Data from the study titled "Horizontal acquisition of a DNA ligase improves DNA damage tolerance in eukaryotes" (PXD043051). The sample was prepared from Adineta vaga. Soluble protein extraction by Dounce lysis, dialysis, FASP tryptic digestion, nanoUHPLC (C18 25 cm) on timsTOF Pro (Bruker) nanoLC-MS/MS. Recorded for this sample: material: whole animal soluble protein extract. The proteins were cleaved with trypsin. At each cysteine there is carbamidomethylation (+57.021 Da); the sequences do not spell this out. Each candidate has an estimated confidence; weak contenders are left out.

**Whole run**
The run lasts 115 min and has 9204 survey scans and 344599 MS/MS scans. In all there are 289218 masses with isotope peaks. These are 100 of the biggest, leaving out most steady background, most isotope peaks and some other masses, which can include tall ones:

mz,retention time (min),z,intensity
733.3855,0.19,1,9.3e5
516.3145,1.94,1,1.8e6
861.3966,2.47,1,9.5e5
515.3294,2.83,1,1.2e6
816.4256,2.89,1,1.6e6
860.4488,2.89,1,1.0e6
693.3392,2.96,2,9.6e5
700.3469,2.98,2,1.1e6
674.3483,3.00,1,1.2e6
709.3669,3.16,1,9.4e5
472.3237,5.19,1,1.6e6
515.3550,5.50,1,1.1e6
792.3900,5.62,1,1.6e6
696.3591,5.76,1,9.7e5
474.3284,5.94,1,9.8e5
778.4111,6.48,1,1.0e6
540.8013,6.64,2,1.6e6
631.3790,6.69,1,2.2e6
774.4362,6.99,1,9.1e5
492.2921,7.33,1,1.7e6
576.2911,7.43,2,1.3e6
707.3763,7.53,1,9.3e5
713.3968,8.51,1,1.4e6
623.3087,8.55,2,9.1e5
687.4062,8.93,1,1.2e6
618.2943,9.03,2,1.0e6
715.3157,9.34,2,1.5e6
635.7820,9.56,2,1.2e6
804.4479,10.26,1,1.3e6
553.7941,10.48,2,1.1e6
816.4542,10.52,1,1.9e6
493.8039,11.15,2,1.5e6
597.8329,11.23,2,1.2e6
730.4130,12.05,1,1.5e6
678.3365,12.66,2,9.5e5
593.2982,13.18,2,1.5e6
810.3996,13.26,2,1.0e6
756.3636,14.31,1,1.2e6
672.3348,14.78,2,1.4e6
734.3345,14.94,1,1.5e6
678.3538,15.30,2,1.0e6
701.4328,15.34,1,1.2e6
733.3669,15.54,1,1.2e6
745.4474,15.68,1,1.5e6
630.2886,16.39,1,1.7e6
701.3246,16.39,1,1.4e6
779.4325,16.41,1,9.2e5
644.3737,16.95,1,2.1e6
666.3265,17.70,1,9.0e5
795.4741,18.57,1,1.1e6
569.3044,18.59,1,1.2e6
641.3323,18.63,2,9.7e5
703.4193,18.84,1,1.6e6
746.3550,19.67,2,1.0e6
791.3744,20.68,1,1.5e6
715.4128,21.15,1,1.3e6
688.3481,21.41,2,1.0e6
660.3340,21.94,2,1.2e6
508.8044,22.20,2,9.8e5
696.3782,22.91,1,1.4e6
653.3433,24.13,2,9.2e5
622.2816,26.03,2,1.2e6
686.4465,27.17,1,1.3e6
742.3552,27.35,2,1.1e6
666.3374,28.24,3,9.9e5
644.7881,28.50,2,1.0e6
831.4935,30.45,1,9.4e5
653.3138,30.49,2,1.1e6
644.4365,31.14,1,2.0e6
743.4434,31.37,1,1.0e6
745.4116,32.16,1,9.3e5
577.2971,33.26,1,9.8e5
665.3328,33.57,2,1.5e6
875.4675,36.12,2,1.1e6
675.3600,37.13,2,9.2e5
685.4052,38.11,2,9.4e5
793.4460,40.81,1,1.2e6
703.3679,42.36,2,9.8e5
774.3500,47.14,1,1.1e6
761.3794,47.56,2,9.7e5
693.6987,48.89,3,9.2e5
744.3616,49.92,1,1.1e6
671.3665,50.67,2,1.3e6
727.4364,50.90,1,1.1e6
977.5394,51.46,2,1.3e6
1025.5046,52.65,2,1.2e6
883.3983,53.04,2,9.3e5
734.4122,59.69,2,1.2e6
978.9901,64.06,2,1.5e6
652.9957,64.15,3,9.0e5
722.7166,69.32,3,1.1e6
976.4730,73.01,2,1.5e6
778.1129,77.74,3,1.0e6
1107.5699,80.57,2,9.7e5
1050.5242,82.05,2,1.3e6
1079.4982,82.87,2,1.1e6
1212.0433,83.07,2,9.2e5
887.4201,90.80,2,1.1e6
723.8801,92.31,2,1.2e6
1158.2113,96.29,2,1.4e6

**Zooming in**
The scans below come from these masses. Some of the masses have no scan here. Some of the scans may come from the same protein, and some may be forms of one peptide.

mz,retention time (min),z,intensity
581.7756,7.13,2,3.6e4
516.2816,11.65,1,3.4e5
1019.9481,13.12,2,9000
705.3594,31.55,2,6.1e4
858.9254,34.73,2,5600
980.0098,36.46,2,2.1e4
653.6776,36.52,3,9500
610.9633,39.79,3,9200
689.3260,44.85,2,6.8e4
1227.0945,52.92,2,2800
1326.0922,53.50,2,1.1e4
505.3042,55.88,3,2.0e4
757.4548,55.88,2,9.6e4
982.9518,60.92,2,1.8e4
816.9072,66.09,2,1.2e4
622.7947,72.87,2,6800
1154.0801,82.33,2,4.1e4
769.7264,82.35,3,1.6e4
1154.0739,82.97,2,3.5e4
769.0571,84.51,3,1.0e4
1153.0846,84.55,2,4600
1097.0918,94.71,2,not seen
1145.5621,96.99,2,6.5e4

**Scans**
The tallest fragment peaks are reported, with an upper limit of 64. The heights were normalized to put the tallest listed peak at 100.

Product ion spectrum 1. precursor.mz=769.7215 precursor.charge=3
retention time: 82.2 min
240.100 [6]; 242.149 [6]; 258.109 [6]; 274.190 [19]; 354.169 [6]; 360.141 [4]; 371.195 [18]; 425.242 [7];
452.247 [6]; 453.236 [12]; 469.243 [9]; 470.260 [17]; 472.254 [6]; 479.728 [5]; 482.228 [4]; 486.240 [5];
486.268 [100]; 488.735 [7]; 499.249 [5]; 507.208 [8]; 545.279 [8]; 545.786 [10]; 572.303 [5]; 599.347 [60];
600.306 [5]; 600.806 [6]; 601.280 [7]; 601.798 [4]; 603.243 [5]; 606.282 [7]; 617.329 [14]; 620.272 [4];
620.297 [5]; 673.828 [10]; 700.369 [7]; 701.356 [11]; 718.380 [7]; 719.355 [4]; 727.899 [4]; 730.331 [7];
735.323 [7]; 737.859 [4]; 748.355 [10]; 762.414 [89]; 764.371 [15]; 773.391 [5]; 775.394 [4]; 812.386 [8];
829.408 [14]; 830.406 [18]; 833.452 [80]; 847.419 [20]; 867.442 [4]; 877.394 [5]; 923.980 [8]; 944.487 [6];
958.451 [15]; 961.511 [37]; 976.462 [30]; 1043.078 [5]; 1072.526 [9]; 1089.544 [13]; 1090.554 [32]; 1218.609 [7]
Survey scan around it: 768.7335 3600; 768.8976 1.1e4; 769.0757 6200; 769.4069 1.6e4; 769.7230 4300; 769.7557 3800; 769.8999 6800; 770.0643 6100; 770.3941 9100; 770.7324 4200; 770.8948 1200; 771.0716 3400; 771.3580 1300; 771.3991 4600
Best match: QIEVFTEELQEQAYIPDVR (0.99)
Source protein: Eukaryotic translation initiation factor 3 subunit L (EDS130_LOCUS2582, A0A813PKG2, Adineta ricciae)
Peak annotations:
- 240.10: int QE-H2O
- 242.15: b2
- 258.11: int QE
- 274.19: y2
- 354.17: b3-NH3
- 360.14: int TEE
- 371.20: b3
- 425.24: int IPDV
- 452.25: b4-H2O
- 453.24: b4-NH3
- 469.24: y4-NH3
- 470.26: b4
- 472.25: y8-H2O^2+
- 486.27: y4
- 499.25: int LQEQ
- 507.21: int FTEE
- 545.79: y9^2+
- 599.35: y5
- 600.31: b5-NH3
- 600.81: y10-H2O^2+
- 617.33: b5
- 700.37: b6-H2O
- 701.36: b6-NH3
- 718.38: b6
- 762.41: y6
- 829.41: b7-H2O
- 833.45: y7
- 847.42: b7
- 944.49: y8-NH3
- 958.45: b8-H2O
- 961.51: y8
- 976.46: b8
- 1072.53: b9-NH3
- 1089.54: b9
- 1090.55: y9
- 1218.61: y10

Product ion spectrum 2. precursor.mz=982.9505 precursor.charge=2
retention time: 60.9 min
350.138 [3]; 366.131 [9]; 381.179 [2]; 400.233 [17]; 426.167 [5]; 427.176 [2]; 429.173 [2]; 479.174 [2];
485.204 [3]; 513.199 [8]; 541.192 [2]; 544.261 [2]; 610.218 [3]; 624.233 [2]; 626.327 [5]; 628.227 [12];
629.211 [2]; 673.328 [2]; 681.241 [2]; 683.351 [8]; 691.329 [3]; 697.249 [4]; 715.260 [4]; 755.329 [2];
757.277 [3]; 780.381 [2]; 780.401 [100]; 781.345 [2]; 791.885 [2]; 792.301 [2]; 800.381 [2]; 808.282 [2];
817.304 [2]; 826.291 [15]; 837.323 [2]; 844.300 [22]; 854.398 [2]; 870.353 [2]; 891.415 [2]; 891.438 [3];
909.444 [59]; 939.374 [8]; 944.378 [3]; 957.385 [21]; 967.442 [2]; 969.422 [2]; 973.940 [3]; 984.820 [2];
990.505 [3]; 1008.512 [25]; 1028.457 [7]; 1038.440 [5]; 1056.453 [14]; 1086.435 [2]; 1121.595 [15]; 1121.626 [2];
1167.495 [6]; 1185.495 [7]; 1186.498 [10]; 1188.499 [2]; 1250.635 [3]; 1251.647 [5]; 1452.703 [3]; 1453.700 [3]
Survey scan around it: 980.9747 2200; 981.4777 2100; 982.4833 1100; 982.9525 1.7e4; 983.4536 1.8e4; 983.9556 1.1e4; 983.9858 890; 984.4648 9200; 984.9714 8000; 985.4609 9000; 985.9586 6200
Best match: SDYFDSELVEPGPEPQR (0.99)
Source protein: Uncharacterized protein (OKA104_LOCUS17355, A0A814F2P9, Adineta steineri)
Peak annotations:
- 366.13: b3
- 381.18: int EPGP
- 400.23: y3
- 426.17: int DYF
- 485.20: a4
- 513.20: b4
- 541.19: int DYFD
- 610.22: b5-H2O
- 626.33: y5
- 628.23: b5
- 683.35: y6
- 697.25: b6-H2O
- 715.26: b6
- 780.40: y7
- 800.38: y14^2+
- 826.29: b7-H2O
- 844.30: b7
- 891.44: y8-H2O
- 909.44: y8
- 939.37: b8-H2O
- 957.39: b8
- 973.94: p-H2O^2+
- 990.51: y9-H2O
- 1008.51: y9
- 1028.46: a9
- 1038.44: b9-H2O
- 1056.45: b9
- 1121.60: y10
- 1167.50: b10-H2O
- 1185.50: b10
- 1186.50: b10 isotope
- 1250.64: y11
- 1452.70: y13
- 1453.70: y13 isotope

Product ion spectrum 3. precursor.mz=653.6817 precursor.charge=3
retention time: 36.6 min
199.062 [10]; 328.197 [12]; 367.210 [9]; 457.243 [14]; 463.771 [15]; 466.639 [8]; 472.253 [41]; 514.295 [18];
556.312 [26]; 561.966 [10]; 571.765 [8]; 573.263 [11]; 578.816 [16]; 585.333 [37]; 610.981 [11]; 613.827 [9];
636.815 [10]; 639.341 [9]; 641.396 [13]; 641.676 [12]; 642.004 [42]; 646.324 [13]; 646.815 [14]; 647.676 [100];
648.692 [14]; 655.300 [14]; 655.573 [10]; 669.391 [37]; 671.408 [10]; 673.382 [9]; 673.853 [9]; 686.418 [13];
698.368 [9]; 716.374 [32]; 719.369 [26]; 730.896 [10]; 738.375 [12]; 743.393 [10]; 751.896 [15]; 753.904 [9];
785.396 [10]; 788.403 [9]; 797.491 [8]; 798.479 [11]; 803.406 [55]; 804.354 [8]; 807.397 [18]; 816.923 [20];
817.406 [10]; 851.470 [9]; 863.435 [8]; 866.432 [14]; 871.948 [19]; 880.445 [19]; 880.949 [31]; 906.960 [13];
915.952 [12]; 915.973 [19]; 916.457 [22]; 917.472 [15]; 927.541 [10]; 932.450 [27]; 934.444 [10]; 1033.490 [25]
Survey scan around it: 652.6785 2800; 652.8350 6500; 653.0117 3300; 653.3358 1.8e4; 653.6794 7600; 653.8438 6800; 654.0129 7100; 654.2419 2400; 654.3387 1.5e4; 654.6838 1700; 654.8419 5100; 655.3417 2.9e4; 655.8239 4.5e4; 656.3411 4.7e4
Best match: KAQEVLKETESMISHTK (0.99)
Source protein: Tubulin-specific chaperone A (EDS130_LOCUS14463, A0A815KAR2, Adineta ricciae)
Peak annotations:
- 328.20: b3
- 367.21: y3-H2O
- 457.24: b4
- 463.77: b8^2+
- 472.25: y4
- 514.30: b9^2+
- 556.31: b5
- 573.26: y10-NH3^2+
- 578.82: b10^2+
- 585.33: y5
- 610.98: y16^3+
- 613.83: b11-NH3^2+
- 636.82: y11-H2O^2+
- 641.40: a6
- 647.68: p-H2O^3+
- 669.39: b6
- 698.37: y6-H2O
- 716.37: y6
- 743.39: y13-NH3^2+
- 751.90: y13^2+
- 785.40: y7-H2O
- 797.49: b7
- 803.41: y7
- 871.95: y15-NH3^2+
- 880.45: y15^2+
- 880.95: y15^2+ isotope
- 906.96: b16^2+
- 915.97: y16^2+
- 932.45: y8
- 1033.49: y9

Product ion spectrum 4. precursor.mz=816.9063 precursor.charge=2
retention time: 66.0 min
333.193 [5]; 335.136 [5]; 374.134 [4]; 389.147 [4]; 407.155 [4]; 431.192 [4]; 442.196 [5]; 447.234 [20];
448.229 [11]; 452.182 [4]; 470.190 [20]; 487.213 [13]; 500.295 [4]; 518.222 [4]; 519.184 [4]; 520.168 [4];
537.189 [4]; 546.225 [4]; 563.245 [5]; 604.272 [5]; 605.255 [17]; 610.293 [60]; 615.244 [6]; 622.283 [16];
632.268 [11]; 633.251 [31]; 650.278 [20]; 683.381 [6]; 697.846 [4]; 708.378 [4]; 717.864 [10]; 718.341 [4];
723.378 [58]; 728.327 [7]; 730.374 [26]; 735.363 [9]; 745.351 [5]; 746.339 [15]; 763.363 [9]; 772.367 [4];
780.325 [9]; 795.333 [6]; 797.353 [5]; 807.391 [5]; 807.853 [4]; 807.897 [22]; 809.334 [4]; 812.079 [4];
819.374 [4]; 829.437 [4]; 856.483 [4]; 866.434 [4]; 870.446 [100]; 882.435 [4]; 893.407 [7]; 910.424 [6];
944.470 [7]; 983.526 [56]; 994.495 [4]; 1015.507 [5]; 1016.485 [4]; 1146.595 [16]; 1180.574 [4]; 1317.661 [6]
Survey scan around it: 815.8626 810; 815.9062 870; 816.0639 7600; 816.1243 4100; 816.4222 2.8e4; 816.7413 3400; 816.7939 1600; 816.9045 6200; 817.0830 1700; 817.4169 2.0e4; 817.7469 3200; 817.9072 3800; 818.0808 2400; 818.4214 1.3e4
Best match: LSDGNYLFLYNSAR (0.99)
Source protein: Uncharacterized protein (OKA104_LOCUS17355, A0A814F2P9, Adineta steineri)
Peak annotations:
- 335.14: int GNY
- 374.13: int SDGN
- 447.23: y4
- 470.19: b5-NH3
- 487.21: b5
- 610.29: y5
- 622.28: a6
- 632.27: b6-H2O
- 633.25: b6-NH3
- 650.28: b6
- 723.38: y6
- 735.36: a7
- 745.35: b7-H2O
- 746.34: b7-NH3
- 763.36: b7
- 807.90: p-H2O^2+
- 870.45: y7
- 882.44: a8
- 893.41: b8-NH3
- 910.42: b8
- 983.53: y8
- 1146.60: y9
- 1317.66: y11

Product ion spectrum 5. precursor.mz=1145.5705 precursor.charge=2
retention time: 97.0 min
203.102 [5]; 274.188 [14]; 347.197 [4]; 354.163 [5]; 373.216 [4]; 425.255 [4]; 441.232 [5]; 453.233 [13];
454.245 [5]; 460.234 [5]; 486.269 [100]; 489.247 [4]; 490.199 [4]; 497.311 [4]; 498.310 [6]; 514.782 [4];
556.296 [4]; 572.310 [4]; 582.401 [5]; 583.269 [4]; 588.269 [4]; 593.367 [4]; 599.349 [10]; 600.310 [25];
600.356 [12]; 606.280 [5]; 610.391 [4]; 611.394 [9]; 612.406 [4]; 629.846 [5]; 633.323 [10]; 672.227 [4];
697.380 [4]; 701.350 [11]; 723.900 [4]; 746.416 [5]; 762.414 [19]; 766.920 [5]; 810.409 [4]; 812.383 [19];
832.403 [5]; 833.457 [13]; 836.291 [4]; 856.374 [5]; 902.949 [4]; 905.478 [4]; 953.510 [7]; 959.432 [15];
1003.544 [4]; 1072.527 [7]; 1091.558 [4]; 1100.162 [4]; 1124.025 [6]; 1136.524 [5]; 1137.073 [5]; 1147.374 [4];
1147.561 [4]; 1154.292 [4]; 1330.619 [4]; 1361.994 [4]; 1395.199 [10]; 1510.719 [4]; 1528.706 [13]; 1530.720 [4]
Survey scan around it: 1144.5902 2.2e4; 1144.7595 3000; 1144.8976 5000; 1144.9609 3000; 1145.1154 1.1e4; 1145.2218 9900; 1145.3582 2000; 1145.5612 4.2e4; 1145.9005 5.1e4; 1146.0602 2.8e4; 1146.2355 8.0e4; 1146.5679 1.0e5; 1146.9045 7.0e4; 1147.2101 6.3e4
Against scan 1, this peptide measures about 17.02 Da lighter. The peaks in common include that scan's y2, y4, y5, y6 and y7. Moved by the same mass: that scan's b4 to 453.23, b5 to 600.31, b6 to 701.35, b8 to 959.43, b9 to 1072.53.
Best match: (-17.03)-QIEVFTEELQEQAYIPDVR (0.99)
Source protein: Eukaryotic translation initiation factor 3 subunit L (EDS130_LOCUS2582, A0A813PKG2, Adineta ricciae)
Peak annotations:
- 274.19: y2
- 354.16: b3
- 453.23: b4
- 486.27: y4
- 572.31: a5
- 583.27: b5-NH3
- 599.35: y5
- 600.31: b5
- 701.35: b6
- 762.41: y6
- 812.38: b7-H2O
- 833.46: y7
- 959.43: b8
- 1072.53: b9
- 1137.07: p-NH3^2+
- 1510.72: b13-H2O
- 1528.71: b13

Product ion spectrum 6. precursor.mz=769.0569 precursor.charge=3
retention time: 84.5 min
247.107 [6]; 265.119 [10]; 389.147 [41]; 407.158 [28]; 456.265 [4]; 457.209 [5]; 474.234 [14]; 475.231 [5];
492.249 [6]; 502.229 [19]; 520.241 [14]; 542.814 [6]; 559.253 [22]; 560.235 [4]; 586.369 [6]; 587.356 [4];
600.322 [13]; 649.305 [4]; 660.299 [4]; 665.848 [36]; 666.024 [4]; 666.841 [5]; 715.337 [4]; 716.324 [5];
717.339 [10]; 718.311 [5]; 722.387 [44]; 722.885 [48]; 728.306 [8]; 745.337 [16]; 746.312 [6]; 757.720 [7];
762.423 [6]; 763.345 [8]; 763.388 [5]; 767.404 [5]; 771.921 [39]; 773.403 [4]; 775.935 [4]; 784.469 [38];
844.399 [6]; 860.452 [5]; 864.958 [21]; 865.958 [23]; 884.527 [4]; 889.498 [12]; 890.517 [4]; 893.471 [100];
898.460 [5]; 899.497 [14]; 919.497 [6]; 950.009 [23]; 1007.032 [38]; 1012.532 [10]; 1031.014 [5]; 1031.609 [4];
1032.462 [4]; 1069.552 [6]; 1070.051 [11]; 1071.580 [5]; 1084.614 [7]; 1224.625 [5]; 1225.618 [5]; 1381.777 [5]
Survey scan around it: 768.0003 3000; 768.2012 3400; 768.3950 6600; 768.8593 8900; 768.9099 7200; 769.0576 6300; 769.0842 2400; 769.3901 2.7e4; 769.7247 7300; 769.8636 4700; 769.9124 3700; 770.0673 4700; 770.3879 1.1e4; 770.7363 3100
Best match: EYNLGWVIMDGNDPTKILAR (0.90)
Source protein: Uncharacterized protein (OKA104_LOCUS17355, A0A814F2P9, Adineta steineri)
Peak annotations:
- 265.12: a2
- 389.15: b3-H2O
- 407.16: b3
- 456.27: int LGWV
- 492.25: a4
- 502.23: b4-H2O
- 520.24: b4
- 542.81: y10^2+
- 559.25: b5-H2O
- 560.24: b5-NH3
- 600.32: y11^2+
- 665.85: y12^2+
- 722.39: y13^2+
- 722.89: y13^2+ isotope
- 745.34: b6-H2O
- 746.31: b6-NH3
- 763.35: b6
- 763.39: p-NH3^3+
- 771.92: y14^2+
- 844.40: b7-H2O
- 864.96: y15^2+
- 893.47: y16^2+
- 950.01: y17^2+
- 1007.03: y18^2+
- 1084.61: y10

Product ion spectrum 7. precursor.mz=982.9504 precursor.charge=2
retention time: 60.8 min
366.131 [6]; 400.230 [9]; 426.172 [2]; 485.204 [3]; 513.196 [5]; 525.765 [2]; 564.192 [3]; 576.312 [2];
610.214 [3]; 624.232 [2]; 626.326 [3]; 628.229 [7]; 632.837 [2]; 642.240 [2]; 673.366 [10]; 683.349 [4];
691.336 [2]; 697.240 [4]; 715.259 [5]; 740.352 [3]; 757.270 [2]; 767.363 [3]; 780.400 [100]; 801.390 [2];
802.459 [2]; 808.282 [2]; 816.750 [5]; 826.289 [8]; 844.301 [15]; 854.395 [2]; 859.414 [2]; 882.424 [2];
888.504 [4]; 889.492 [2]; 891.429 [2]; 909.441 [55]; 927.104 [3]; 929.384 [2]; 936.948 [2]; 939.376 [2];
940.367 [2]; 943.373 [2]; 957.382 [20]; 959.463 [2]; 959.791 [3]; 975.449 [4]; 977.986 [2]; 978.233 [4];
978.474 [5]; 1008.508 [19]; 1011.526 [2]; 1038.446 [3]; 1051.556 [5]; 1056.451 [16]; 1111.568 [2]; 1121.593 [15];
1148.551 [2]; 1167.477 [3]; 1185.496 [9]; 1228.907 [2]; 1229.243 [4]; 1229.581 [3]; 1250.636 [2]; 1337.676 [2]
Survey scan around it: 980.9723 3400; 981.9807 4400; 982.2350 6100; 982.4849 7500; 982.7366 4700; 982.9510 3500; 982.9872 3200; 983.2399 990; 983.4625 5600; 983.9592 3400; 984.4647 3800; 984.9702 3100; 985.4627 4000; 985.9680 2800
The same precursor as scan 2 and at about the same time. Recurring here: scan 2's y3, y5, y6, y7, y8, y9, y10 and y11.
Best match: SDYFDSELVEPGPEPQR (0.99)
Source protein: Uncharacterized protein (OKA104_LOCUS17355, A0A814F2P9, Adineta steineri)
Peak annotations:
- 366.13: b3
- 400.23: y3
- 485.20: a4
- 513.20: b4
- 610.21: b5-H2O
- 626.33: y5
- 628.23: b5
- 683.35: y6
- 697.24: b6-H2O
- 715.26: b6
- 780.40: y7
- 826.29: b7-H2O
- 844.30: b7
- 891.43: y8-H2O
- 909.44: y8
- 929.38: a8
- 939.38: b8-H2O
- 957.38: b8
- 1008.51: y9
- 1038.45: b9-H2O
- 1056.45: b9
- 1121.59: y10
- 1167.48: b10-H2O
- 1185.50: b10
- 1250.64: y11
- 1337.68: y12

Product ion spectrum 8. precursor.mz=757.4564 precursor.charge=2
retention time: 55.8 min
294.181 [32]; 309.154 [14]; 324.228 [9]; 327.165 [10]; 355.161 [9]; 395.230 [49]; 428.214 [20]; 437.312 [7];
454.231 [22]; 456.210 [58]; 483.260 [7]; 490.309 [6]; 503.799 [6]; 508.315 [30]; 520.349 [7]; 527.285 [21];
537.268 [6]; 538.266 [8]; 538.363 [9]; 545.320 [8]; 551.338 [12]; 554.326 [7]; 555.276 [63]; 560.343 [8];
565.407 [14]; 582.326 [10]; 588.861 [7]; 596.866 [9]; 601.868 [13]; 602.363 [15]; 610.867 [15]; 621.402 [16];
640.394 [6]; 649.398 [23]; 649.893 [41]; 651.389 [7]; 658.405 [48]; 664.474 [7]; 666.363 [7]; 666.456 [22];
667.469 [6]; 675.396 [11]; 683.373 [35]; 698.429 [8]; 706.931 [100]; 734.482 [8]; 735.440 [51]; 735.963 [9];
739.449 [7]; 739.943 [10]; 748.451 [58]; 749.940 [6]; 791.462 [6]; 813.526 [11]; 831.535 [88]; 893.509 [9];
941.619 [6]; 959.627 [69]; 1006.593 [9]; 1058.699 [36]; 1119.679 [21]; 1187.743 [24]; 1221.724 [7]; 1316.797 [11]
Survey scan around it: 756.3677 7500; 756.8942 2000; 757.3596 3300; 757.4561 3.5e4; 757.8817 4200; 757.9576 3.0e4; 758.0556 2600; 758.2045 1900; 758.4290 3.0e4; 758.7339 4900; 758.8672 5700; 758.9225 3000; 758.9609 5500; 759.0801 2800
Best match: TPQEVKPLLLTFK (0.99)
Source protein: Eukaryotic translation initiation factor 3 subunit L (EDS130_LOCUS2582, A0A813PKG2, Adineta ricciae)
Peak annotations:
- 294.18: y2
- 309.15: b3-H2O
- 324.23: int PLL
- 327.17: b3
- 355.16: int PQE
- 395.23: y3
- 428.21: a4
- 437.31: int PLLL
- 454.23: int PQEV
- 456.21: b4
- 503.80: b9^2+
- 508.32: y4
- 527.29: a5
- 537.27: b5-H2O
- 538.36: int PLLLT
- 551.34: b10-H2O^2+
- 555.28: b5
- 560.34: b10^2+
- 582.33: int PQEVK
- 601.87: b11-H2O^2+
- 610.87: b11^2+
- 621.40: y5
- 649.40: y11-H2O^2+
- 649.89: y11-NH3^2+
- 658.41: y11^2+
- 675.40: b12-H2O^2+
- 683.37: b6
- 706.93: y12^2+
- 734.48: y6
- 748.45: p-H2O^2+
- 813.53: y7-H2O
- 831.54: y7
- 893.51: b8
- 941.62: y8-H2O
- 959.63: y8
- 1006.59: b9
- 1058.70: y9
- 1119.68: b10
- 1187.74: y10

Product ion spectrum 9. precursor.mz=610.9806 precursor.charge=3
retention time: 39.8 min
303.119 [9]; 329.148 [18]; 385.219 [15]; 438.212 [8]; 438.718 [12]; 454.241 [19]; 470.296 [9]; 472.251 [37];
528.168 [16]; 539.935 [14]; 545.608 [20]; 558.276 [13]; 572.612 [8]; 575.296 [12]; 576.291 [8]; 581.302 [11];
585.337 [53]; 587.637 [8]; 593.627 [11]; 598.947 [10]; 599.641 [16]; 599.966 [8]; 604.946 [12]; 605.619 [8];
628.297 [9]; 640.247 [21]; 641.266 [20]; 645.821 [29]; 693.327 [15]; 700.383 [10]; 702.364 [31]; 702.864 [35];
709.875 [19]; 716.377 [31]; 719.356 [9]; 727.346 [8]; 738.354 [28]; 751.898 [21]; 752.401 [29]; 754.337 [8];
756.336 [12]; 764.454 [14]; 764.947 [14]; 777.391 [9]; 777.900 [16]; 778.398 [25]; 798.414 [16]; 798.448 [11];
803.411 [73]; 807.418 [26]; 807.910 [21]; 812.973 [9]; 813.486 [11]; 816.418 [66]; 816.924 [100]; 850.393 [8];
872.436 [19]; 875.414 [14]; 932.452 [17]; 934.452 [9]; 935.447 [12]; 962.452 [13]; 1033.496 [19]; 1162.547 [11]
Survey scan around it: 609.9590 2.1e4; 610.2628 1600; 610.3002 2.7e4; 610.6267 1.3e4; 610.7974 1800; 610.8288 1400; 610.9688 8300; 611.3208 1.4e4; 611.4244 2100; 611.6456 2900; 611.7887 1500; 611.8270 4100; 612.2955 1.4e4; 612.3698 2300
Relative to scan 3, the neutral mass is about 128.10 Da lighter. Shared peaks include that scan's y4, y5, y6, y7, y8, y9 and y13^2+. Shifted by that mass: scan 3's b4 to 329.15 (b3 here).
Best match: AQEVLKETESMISHTK (0.99)
Source protein: Tubulin-specific chaperone A (EDS130_LOCUS14463, A0A815KAR2, Adineta ricciae)
Peak annotations:
- 329.15: b3
- 385.22: y3
- 454.24: y4-H2O
- 470.30: int EVLK
- 472.25: y4
- 558.28: b10^2+
- 585.34: y5
- 645.82: y11^2+
- 702.36: y12^2+
- 702.86: y12^2+ isotope
- 716.38: y6
- 751.90: y13^2+
- 752.40: y13^2+ isotope
- 803.41: y7
- 807.42: y14-H2O^2+
- 807.91: y14-NH3^2+
- 816.42: y14^2+
- 816.92: y14^2+ isotope
- 932.45: y8
- 1033.50: y9
- 1162.55: y10

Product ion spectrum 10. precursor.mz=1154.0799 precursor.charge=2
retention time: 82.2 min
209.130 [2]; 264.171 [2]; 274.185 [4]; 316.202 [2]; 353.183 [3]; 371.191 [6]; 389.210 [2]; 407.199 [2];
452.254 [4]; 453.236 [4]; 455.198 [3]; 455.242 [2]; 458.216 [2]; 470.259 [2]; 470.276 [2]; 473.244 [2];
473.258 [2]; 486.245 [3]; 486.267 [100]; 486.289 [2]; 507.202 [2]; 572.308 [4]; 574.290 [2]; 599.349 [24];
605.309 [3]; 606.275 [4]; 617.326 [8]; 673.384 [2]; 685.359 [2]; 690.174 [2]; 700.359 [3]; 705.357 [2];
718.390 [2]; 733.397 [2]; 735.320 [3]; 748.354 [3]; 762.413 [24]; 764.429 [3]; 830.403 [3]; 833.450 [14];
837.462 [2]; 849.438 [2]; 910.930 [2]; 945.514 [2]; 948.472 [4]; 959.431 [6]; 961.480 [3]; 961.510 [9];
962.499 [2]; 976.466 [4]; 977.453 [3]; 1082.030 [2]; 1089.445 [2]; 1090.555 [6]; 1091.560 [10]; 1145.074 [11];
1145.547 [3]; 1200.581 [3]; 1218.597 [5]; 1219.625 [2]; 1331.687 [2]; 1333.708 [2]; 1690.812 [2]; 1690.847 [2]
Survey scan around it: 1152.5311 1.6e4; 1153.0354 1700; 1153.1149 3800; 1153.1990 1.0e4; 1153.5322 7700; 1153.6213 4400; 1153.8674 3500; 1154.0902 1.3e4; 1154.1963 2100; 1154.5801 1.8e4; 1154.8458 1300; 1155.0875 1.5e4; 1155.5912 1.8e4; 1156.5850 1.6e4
The same neutral mass as scan 1, in a different charge state and at about the same time. The peaks in common include that scan's y2, y4, y5, y6, y7, y8, y9 and y10.
Best match: QIEVFTEELQEQAYIPDVR (0.99)
Source protein: Eukaryotic translation initiation factor 3 subunit L (EDS130_LOCUS2582, A0A813PKG2, Adineta ricciae)
Peak annotations:
- 274.19: y2
- 353.18: b3-H2O
- 371.19: b3
- 389.21: y3
- 452.25: b4-H2O
- 453.24: b4-NH3
- 470.26: b4
- 486.27: y4
- 599.35: y5
- 617.33: b5
- 700.36: b6-H2O
- 718.39: b6
- 762.41: y6
- 830.40: b7-NH3
- 833.45: y7
- 910.93: y15-NH3^2+
- 959.43: b8-NH3
- 961.51: y8
- 976.47: b8
- 1090.56: y9
- 1145.07: p-H2O^2+
- 1145.55: p-NH3^2+
- 1200.58: b10-NH3
- 1218.60: y10
- 1331.69: y11
- 1690.81: y14

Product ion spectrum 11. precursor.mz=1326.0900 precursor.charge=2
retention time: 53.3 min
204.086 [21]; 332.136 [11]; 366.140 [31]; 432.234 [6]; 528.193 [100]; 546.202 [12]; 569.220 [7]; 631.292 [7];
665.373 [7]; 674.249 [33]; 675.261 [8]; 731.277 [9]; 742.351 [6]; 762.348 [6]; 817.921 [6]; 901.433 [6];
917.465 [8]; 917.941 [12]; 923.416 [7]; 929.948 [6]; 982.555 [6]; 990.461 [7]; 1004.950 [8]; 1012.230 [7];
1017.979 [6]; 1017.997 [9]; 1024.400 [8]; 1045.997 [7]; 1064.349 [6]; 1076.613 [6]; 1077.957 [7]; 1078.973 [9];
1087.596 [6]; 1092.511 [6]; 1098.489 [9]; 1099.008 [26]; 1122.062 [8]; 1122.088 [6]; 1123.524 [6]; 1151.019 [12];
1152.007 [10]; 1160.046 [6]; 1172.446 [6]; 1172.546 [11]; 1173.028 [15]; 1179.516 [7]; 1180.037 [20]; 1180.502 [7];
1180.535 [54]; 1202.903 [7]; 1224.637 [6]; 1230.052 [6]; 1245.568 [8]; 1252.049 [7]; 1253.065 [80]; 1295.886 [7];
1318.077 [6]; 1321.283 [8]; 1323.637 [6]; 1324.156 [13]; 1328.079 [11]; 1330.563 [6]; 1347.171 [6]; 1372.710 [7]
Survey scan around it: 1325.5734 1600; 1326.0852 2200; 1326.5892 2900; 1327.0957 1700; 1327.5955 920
Best match: unidentified

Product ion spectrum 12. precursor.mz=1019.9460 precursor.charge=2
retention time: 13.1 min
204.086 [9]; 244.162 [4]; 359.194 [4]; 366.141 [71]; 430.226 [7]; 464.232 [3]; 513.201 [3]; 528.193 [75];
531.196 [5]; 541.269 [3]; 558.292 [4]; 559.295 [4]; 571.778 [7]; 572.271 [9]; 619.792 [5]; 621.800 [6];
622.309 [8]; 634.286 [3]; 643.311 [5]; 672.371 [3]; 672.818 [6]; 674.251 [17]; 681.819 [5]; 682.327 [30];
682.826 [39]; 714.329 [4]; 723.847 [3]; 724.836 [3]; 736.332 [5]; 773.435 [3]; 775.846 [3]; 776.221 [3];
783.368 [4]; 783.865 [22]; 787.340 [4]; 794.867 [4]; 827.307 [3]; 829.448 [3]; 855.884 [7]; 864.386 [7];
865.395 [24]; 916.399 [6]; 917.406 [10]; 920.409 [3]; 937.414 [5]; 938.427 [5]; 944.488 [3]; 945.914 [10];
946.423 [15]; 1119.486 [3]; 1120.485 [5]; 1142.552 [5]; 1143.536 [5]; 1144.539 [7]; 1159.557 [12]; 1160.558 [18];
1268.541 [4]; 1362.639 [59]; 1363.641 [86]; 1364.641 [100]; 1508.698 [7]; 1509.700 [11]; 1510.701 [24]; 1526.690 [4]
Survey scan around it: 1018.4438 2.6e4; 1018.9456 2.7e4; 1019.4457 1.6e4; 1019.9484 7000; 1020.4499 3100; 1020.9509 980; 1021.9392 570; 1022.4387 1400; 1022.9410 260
Best match: none found

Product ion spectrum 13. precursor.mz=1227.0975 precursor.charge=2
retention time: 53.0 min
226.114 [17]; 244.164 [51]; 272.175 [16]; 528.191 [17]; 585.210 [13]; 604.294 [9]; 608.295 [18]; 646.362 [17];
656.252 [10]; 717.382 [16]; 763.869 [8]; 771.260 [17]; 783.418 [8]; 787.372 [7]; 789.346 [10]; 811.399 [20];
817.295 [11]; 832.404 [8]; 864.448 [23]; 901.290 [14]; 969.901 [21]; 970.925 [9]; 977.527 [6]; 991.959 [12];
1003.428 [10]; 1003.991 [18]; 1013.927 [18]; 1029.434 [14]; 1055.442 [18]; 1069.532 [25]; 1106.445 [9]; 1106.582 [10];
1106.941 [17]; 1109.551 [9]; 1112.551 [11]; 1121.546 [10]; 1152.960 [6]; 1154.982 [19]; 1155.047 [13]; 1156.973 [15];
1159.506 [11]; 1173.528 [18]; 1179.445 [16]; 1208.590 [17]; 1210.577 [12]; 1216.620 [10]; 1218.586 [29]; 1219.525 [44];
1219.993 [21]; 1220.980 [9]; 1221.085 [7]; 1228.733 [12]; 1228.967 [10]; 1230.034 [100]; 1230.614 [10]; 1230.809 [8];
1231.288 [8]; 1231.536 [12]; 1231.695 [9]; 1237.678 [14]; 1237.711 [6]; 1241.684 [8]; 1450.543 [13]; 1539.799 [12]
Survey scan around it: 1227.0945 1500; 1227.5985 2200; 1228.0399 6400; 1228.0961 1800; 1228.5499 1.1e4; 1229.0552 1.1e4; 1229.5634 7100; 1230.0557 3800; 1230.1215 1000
Best match: none found

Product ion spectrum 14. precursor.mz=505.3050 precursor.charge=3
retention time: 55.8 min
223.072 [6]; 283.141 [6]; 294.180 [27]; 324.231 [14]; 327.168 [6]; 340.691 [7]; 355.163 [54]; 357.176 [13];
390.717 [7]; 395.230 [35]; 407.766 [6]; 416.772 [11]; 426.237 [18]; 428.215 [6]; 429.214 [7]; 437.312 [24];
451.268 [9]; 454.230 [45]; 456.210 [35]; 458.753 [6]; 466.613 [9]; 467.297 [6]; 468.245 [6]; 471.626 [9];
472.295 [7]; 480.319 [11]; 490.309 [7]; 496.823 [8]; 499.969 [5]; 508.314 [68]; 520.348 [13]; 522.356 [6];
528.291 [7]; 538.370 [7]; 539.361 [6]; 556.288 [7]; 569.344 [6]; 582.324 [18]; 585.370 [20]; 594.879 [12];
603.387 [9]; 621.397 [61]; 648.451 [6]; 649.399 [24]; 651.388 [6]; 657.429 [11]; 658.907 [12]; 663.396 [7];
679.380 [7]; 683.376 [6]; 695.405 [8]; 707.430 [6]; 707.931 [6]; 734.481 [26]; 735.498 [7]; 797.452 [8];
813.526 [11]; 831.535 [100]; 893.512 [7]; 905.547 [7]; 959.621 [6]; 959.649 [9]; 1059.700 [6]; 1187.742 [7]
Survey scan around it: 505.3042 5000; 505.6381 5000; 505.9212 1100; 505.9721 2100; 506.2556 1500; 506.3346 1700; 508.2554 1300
Same neutral mass as scan 8, in a different charge state and at about the same time. Shared peaks include that scan's y2, y3, y4, y5, y6, y7, y8 and y10.
Best match: TPQEVKPLLLTFK (0.99)
Source protein: Eukaryotic translation initiation factor 3 subunit L (EDS130_LOCUS2582, A0A813PKG2, Adineta ricciae)
Peak annotations:
- 294.18: y2
- 324.23: int PLL
- 327.17: b3
- 355.16: int PQE
- 357.18: int QEV
- 390.72: b7^2+
- 395.23: y3
- 428.22: a4
- 437.31: int PLLL
- 454.23: int PQEV
- 456.21: b4
- 471.63: y12^3+
- 480.32: y8^2+
- 490.31: y4-H2O
- 508.31: y4
- 582.32: int PQEVK
- 585.37: y10-H2O^2+
- 603.39: y5-H2O
- 621.40: y5
- 649.40: y11-H2O^2+
- 679.38: int PQEVKP
- 683.38: b6
- 734.48: y6
- 813.53: y7-H2O
- 831.54: y7
- 893.51: b8
- 959.62: y8
- 1187.74: y10

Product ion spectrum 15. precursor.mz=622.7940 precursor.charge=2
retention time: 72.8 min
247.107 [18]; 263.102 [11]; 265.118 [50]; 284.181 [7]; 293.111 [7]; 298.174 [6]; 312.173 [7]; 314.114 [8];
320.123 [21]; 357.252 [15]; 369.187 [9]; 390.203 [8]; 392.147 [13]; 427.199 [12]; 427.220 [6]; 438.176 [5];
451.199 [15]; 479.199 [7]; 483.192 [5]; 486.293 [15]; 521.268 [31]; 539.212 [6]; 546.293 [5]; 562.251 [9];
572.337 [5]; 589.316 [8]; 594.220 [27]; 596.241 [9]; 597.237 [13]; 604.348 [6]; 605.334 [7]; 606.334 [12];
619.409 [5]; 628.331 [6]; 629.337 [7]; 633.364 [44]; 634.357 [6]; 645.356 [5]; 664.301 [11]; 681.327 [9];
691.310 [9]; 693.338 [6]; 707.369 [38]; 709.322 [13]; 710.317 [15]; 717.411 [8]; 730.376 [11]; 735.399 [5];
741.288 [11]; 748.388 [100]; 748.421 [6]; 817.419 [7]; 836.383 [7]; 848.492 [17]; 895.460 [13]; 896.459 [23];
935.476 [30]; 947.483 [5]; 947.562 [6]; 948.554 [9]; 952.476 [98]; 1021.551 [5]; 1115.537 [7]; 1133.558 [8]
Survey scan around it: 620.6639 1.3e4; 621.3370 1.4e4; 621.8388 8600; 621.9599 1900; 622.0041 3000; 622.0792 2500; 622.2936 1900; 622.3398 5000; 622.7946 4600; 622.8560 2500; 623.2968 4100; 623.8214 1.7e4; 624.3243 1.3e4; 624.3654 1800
Best match: EYGFDFELPK (0.99)
Source protein: PX domain-containing protein kinase-like protein (XAT740_LOCUS14707, A0A814IYZ5, Adineta ricciae)
Peak annotations:
- 263.10: int FD
- 265.12: a2
- 293.11: b2
- 320.12: int GFD
- 357.25: y3
- 390.20: int FEL
- 392.15: int DFE
- 479.20: b4-H2O
- 486.29: y4
- 539.21: int FDFE
- 594.22: b5-H2O
- 633.36: y5
- 730.38: y6-H2O
- 741.29: b6-H2O
- 748.39: y6
- 895.46: y7
- 952.48: y8
- 1115.54: y9

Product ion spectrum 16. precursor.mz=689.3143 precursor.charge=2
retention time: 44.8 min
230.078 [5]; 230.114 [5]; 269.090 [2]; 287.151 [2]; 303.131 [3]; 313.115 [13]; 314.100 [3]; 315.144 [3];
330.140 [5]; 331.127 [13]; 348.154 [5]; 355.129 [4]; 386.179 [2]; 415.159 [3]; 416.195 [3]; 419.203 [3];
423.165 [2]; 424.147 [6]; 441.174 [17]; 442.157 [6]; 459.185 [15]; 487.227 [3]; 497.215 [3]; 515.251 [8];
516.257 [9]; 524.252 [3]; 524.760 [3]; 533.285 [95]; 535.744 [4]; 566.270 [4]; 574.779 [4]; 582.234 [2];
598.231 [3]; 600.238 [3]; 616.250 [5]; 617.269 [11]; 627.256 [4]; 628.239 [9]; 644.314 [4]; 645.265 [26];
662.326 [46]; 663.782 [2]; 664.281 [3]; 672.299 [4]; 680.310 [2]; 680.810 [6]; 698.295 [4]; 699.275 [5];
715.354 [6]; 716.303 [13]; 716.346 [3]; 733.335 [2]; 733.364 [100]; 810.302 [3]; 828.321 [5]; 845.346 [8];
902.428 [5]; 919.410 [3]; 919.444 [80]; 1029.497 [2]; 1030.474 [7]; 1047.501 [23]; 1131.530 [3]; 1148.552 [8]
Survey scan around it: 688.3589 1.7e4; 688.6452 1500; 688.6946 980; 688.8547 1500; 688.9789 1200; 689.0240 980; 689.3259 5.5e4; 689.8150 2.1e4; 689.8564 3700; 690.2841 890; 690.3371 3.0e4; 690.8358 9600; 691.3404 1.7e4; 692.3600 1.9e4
Best match: none found

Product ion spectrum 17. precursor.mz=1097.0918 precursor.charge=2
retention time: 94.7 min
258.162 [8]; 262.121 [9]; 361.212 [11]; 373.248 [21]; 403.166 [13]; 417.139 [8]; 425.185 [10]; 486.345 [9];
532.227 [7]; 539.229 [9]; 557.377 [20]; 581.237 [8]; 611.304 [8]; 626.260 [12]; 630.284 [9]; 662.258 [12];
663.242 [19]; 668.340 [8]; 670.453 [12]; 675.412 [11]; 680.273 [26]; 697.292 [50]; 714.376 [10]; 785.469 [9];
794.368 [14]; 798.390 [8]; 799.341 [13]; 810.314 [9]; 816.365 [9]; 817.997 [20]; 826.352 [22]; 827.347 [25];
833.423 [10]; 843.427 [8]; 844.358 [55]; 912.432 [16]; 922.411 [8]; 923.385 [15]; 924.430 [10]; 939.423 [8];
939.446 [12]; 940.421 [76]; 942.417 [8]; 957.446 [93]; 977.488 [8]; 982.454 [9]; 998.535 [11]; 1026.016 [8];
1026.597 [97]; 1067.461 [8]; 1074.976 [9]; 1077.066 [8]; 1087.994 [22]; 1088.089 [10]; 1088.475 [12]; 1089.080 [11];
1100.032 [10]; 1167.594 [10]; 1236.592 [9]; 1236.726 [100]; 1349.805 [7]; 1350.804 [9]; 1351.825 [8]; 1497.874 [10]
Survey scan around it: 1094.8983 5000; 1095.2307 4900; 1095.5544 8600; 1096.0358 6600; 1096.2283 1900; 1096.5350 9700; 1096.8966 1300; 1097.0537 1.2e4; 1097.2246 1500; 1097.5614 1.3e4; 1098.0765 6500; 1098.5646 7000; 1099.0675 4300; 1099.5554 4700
Best match: FNYNSAFLPLPDGSIALVVR (0.99)
Source protein: Uncharacterized protein (OKA104_LOCUS17355, A0A814F2P9, Adineta steineri)
Peak annotations:
- 262.12: b2
- 425.19: b3
- 486.35: y4
- 539.23: b4
- 557.38: y5
- 626.26: b5
- 670.45: y6
- 675.41: y13^2+
- 680.27: b6-NH3
- 697.29: b6
- 816.37: a7
- 826.35: b7-H2O
- 827.35: b7-NH3
- 844.36: b7
- 939.45: b8-H2O
- 940.42: b8-NH3
- 957.45: b8
- 1026.60: y10
- 1088.09: p-H2O^2+
- 1167.59: b10
- 1236.73: y12
- 1349.81: y13
- 1350.80: y13 isotope

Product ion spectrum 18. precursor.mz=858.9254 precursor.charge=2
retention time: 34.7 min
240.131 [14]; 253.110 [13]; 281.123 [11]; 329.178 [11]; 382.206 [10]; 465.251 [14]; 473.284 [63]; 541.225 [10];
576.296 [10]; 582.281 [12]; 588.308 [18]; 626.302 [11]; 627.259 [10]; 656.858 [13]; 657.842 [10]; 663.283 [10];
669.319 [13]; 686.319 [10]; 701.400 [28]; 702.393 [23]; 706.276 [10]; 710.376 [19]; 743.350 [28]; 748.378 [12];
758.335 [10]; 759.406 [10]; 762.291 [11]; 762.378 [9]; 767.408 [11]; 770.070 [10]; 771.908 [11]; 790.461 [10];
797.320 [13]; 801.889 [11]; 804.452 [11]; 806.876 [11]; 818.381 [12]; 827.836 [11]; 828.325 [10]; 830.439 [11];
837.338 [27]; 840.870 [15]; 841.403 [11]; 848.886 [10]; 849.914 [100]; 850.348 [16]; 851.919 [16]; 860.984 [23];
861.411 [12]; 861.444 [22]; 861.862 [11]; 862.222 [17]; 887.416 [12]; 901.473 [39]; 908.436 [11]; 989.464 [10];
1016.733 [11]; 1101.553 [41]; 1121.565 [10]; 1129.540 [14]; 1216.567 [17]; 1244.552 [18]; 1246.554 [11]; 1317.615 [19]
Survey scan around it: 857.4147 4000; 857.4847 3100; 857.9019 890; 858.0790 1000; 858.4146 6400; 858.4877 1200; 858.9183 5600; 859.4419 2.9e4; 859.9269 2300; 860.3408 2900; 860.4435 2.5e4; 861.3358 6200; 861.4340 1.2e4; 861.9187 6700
Best match: not identified

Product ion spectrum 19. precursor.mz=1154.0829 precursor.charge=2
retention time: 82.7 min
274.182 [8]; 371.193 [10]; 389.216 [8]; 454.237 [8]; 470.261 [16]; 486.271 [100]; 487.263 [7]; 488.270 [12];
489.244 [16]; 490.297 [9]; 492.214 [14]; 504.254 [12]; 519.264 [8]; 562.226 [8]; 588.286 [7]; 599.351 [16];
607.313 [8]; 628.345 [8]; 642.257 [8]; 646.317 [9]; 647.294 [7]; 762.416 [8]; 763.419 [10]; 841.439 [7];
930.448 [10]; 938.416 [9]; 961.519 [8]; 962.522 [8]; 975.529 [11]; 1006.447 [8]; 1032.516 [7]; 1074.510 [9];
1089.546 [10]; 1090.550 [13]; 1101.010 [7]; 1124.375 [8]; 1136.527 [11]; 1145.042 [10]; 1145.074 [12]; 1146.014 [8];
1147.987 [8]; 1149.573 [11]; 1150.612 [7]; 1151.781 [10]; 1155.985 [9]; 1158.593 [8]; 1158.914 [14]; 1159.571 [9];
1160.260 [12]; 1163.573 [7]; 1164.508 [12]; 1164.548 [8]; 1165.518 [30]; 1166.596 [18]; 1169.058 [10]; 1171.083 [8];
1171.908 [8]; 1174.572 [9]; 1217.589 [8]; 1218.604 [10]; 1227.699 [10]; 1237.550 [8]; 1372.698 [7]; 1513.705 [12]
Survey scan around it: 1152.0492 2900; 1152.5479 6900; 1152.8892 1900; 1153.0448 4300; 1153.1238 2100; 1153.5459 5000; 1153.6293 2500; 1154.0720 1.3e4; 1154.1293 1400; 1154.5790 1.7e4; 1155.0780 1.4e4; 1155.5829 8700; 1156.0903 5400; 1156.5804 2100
Same precursor as scan 10 and at about the same time. Recurring here: scan 10's b4, y3, y4, y5, y6, y8, y9 and y10.
Best match: QIEVFTEELQEQAYIPDVR (0.99)
Source protein: Eukaryotic translation initiation factor 3 subunit L (EDS130_LOCUS2582, A0A813PKG2, Adineta ricciae)
Peak annotations:
- 371.19: b3
- 389.22: y3
- 470.26: b4
- 486.27: y4
- 599.35: y5
- 762.42: y6
- 961.52: y8
- 962.52: y8 isotope
- 1089.55: b9
- 1090.55: y9
- 1145.07: p-H2O^2+
- 1217.59: b10
- 1218.60: y10

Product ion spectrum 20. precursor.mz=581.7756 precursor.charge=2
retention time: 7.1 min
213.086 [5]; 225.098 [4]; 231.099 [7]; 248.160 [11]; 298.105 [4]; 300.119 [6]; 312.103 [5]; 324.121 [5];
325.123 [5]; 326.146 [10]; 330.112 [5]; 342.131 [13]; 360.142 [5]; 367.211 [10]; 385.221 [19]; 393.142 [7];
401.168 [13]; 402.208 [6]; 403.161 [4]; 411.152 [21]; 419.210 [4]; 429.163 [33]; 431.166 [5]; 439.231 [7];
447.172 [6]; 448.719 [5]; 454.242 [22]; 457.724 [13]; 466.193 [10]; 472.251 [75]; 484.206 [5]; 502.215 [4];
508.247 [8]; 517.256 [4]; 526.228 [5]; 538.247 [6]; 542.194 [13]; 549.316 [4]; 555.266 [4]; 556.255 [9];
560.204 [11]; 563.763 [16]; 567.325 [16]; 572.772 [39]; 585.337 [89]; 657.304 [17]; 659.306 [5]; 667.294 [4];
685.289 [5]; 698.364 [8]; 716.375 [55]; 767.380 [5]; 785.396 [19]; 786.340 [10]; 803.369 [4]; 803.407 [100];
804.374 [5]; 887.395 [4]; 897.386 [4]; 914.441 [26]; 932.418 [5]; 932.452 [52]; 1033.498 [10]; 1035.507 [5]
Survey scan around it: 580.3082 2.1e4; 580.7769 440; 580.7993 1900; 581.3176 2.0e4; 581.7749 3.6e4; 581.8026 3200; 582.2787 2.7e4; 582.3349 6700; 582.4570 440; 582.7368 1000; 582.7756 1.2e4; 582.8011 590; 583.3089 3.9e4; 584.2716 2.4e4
Compared with scan 9, this peptide measures about 668.38 Da lighter. Recurring here: scan 9's y3, y4, y5, y6, y7, y8 and y9.
Best match: ETESMISHTK (0.99)
Source protein: Tubulin-specific chaperone A (EDS130_LOCUS14463, A0A815KAR2, Adineta ricciae)
Peak annotations:
- 213.09: b2-H2O
- 225.10: int SH
- 231.10: b2
- 248.16: y2
- 326.15: int SHT
- 342.13: b3-H2O
- 360.14: b3
- 367.21: y3-H2O
- 385.22: y3
- 402.21: y7^2+
- 429.16: b4-H2O
- 439.23: int ISHT
- 447.17: b4
- 454.24: y4-H2O
- 457.72: y8-H2O^2+
- 472.25: y4
- 508.25: y9-H2O^2+
- 517.26: y9^2+
- 560.20: b5-H2O
- 567.33: y5-H2O
- 572.77: p-H2O^2+
- 585.34: y5
- 698.36: y6-H2O
- 716.38: y6
- 785.40: y7-H2O
- 803.41: y7
- 897.39: b8-H2O
- 914.44: y8-H2O
- 932.45: y8
- 1033.50: y9

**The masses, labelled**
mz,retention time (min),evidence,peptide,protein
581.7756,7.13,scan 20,ETESMISHTK,Tubulin-specific chaperone A (A0A815KAR2)
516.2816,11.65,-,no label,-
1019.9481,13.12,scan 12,no label,-
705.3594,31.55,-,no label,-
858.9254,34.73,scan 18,no label,-
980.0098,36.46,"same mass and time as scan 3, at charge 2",KAQEVLKETESMISHTK,Tubulin-specific chaperone A (A0A815KAR2)
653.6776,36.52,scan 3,KAQEVLKETESMISHTK,Tubulin-specific chaperone A (A0A815KAR2)
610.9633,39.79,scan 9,AQEVLKETESMISHTK,Tubulin-specific chaperone A (A0A815KAR2)
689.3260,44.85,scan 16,no label,-
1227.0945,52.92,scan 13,no label,-
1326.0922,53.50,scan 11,no label,-
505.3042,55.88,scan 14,TPQEVKPLLLTFK,Eukaryotic translation initiation factor 3 subunit L (A0A813PKG2)
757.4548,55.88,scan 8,TPQEVKPLLLTFK,Eukaryotic translation initiation factor 3 subunit L (A0A813PKG2)
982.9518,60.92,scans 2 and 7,SDYFDSELVEPGPEPQR,Uncharacterized protein (A0A814F2P9)
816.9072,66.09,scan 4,LSDGNYLFLYNSAR,Uncharacterized protein (A0A814F2P9)
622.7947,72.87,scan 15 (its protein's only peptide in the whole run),EYGFDFELPK,PX domain-containing protein kinase-like protein (A0A814IYZ5) (rests on one peptide)
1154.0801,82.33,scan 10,QIEVFTEELQEQAYIPDVR,Eukaryotic translation initiation factor 3 subunit L (A0A813PKG2)
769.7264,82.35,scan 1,QIEVFTEELQEQAYIPDVR,Eukaryotic translation initiation factor 3 subunit L (A0A813PKG2)
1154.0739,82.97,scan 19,QIEVFTEELQEQAYIPDVR,Eukaryotic translation initiation factor 3 subunit L (A0A813PKG2)
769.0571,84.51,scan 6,EYNLGWVIMDGNDPTKILAR,Uncharacterized protein (A0A814F2P9)
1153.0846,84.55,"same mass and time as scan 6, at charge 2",EYNLGWVIMDGNDPTKILAR,Uncharacterized protein (A0A814F2P9)
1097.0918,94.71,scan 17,FNYNSAFLPLPDGSIALVVR,Uncharacterized protein (A0A814F2P9)
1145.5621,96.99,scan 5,(-17.03)-QIEVFTEELQEQAYIPDVR,Eukaryotic translation initiation factor 3 subunit L (A0A813PKG2)

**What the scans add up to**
- Scans 1, 5, 8, 10, 14 and 19: 2 peptides of Eukaryotic translation initiation factor 3 subunit L (EDS130_LOCUS2582, A0A813PKG2, Adineta ricciae). These scans cover residues 417-435 and 456-468 of its 548 residues.
- Scans 2, 4, 6, 7 and 17: 4 peptides of Uncharacterized protein (OKA104_LOCUS17355, A0A814F2P9, Adineta steineri). These scans cover residues 47-66, 228-258 and 274-293 of its 358 residues.
- Scans 3, 9 and 20: 3 peptides of Tubulin-specific chaperone A (EDS130_LOCUS14463, A0A815KAR2, Adineta ricciae). These scans cover residues 51-67 of its 118 residues.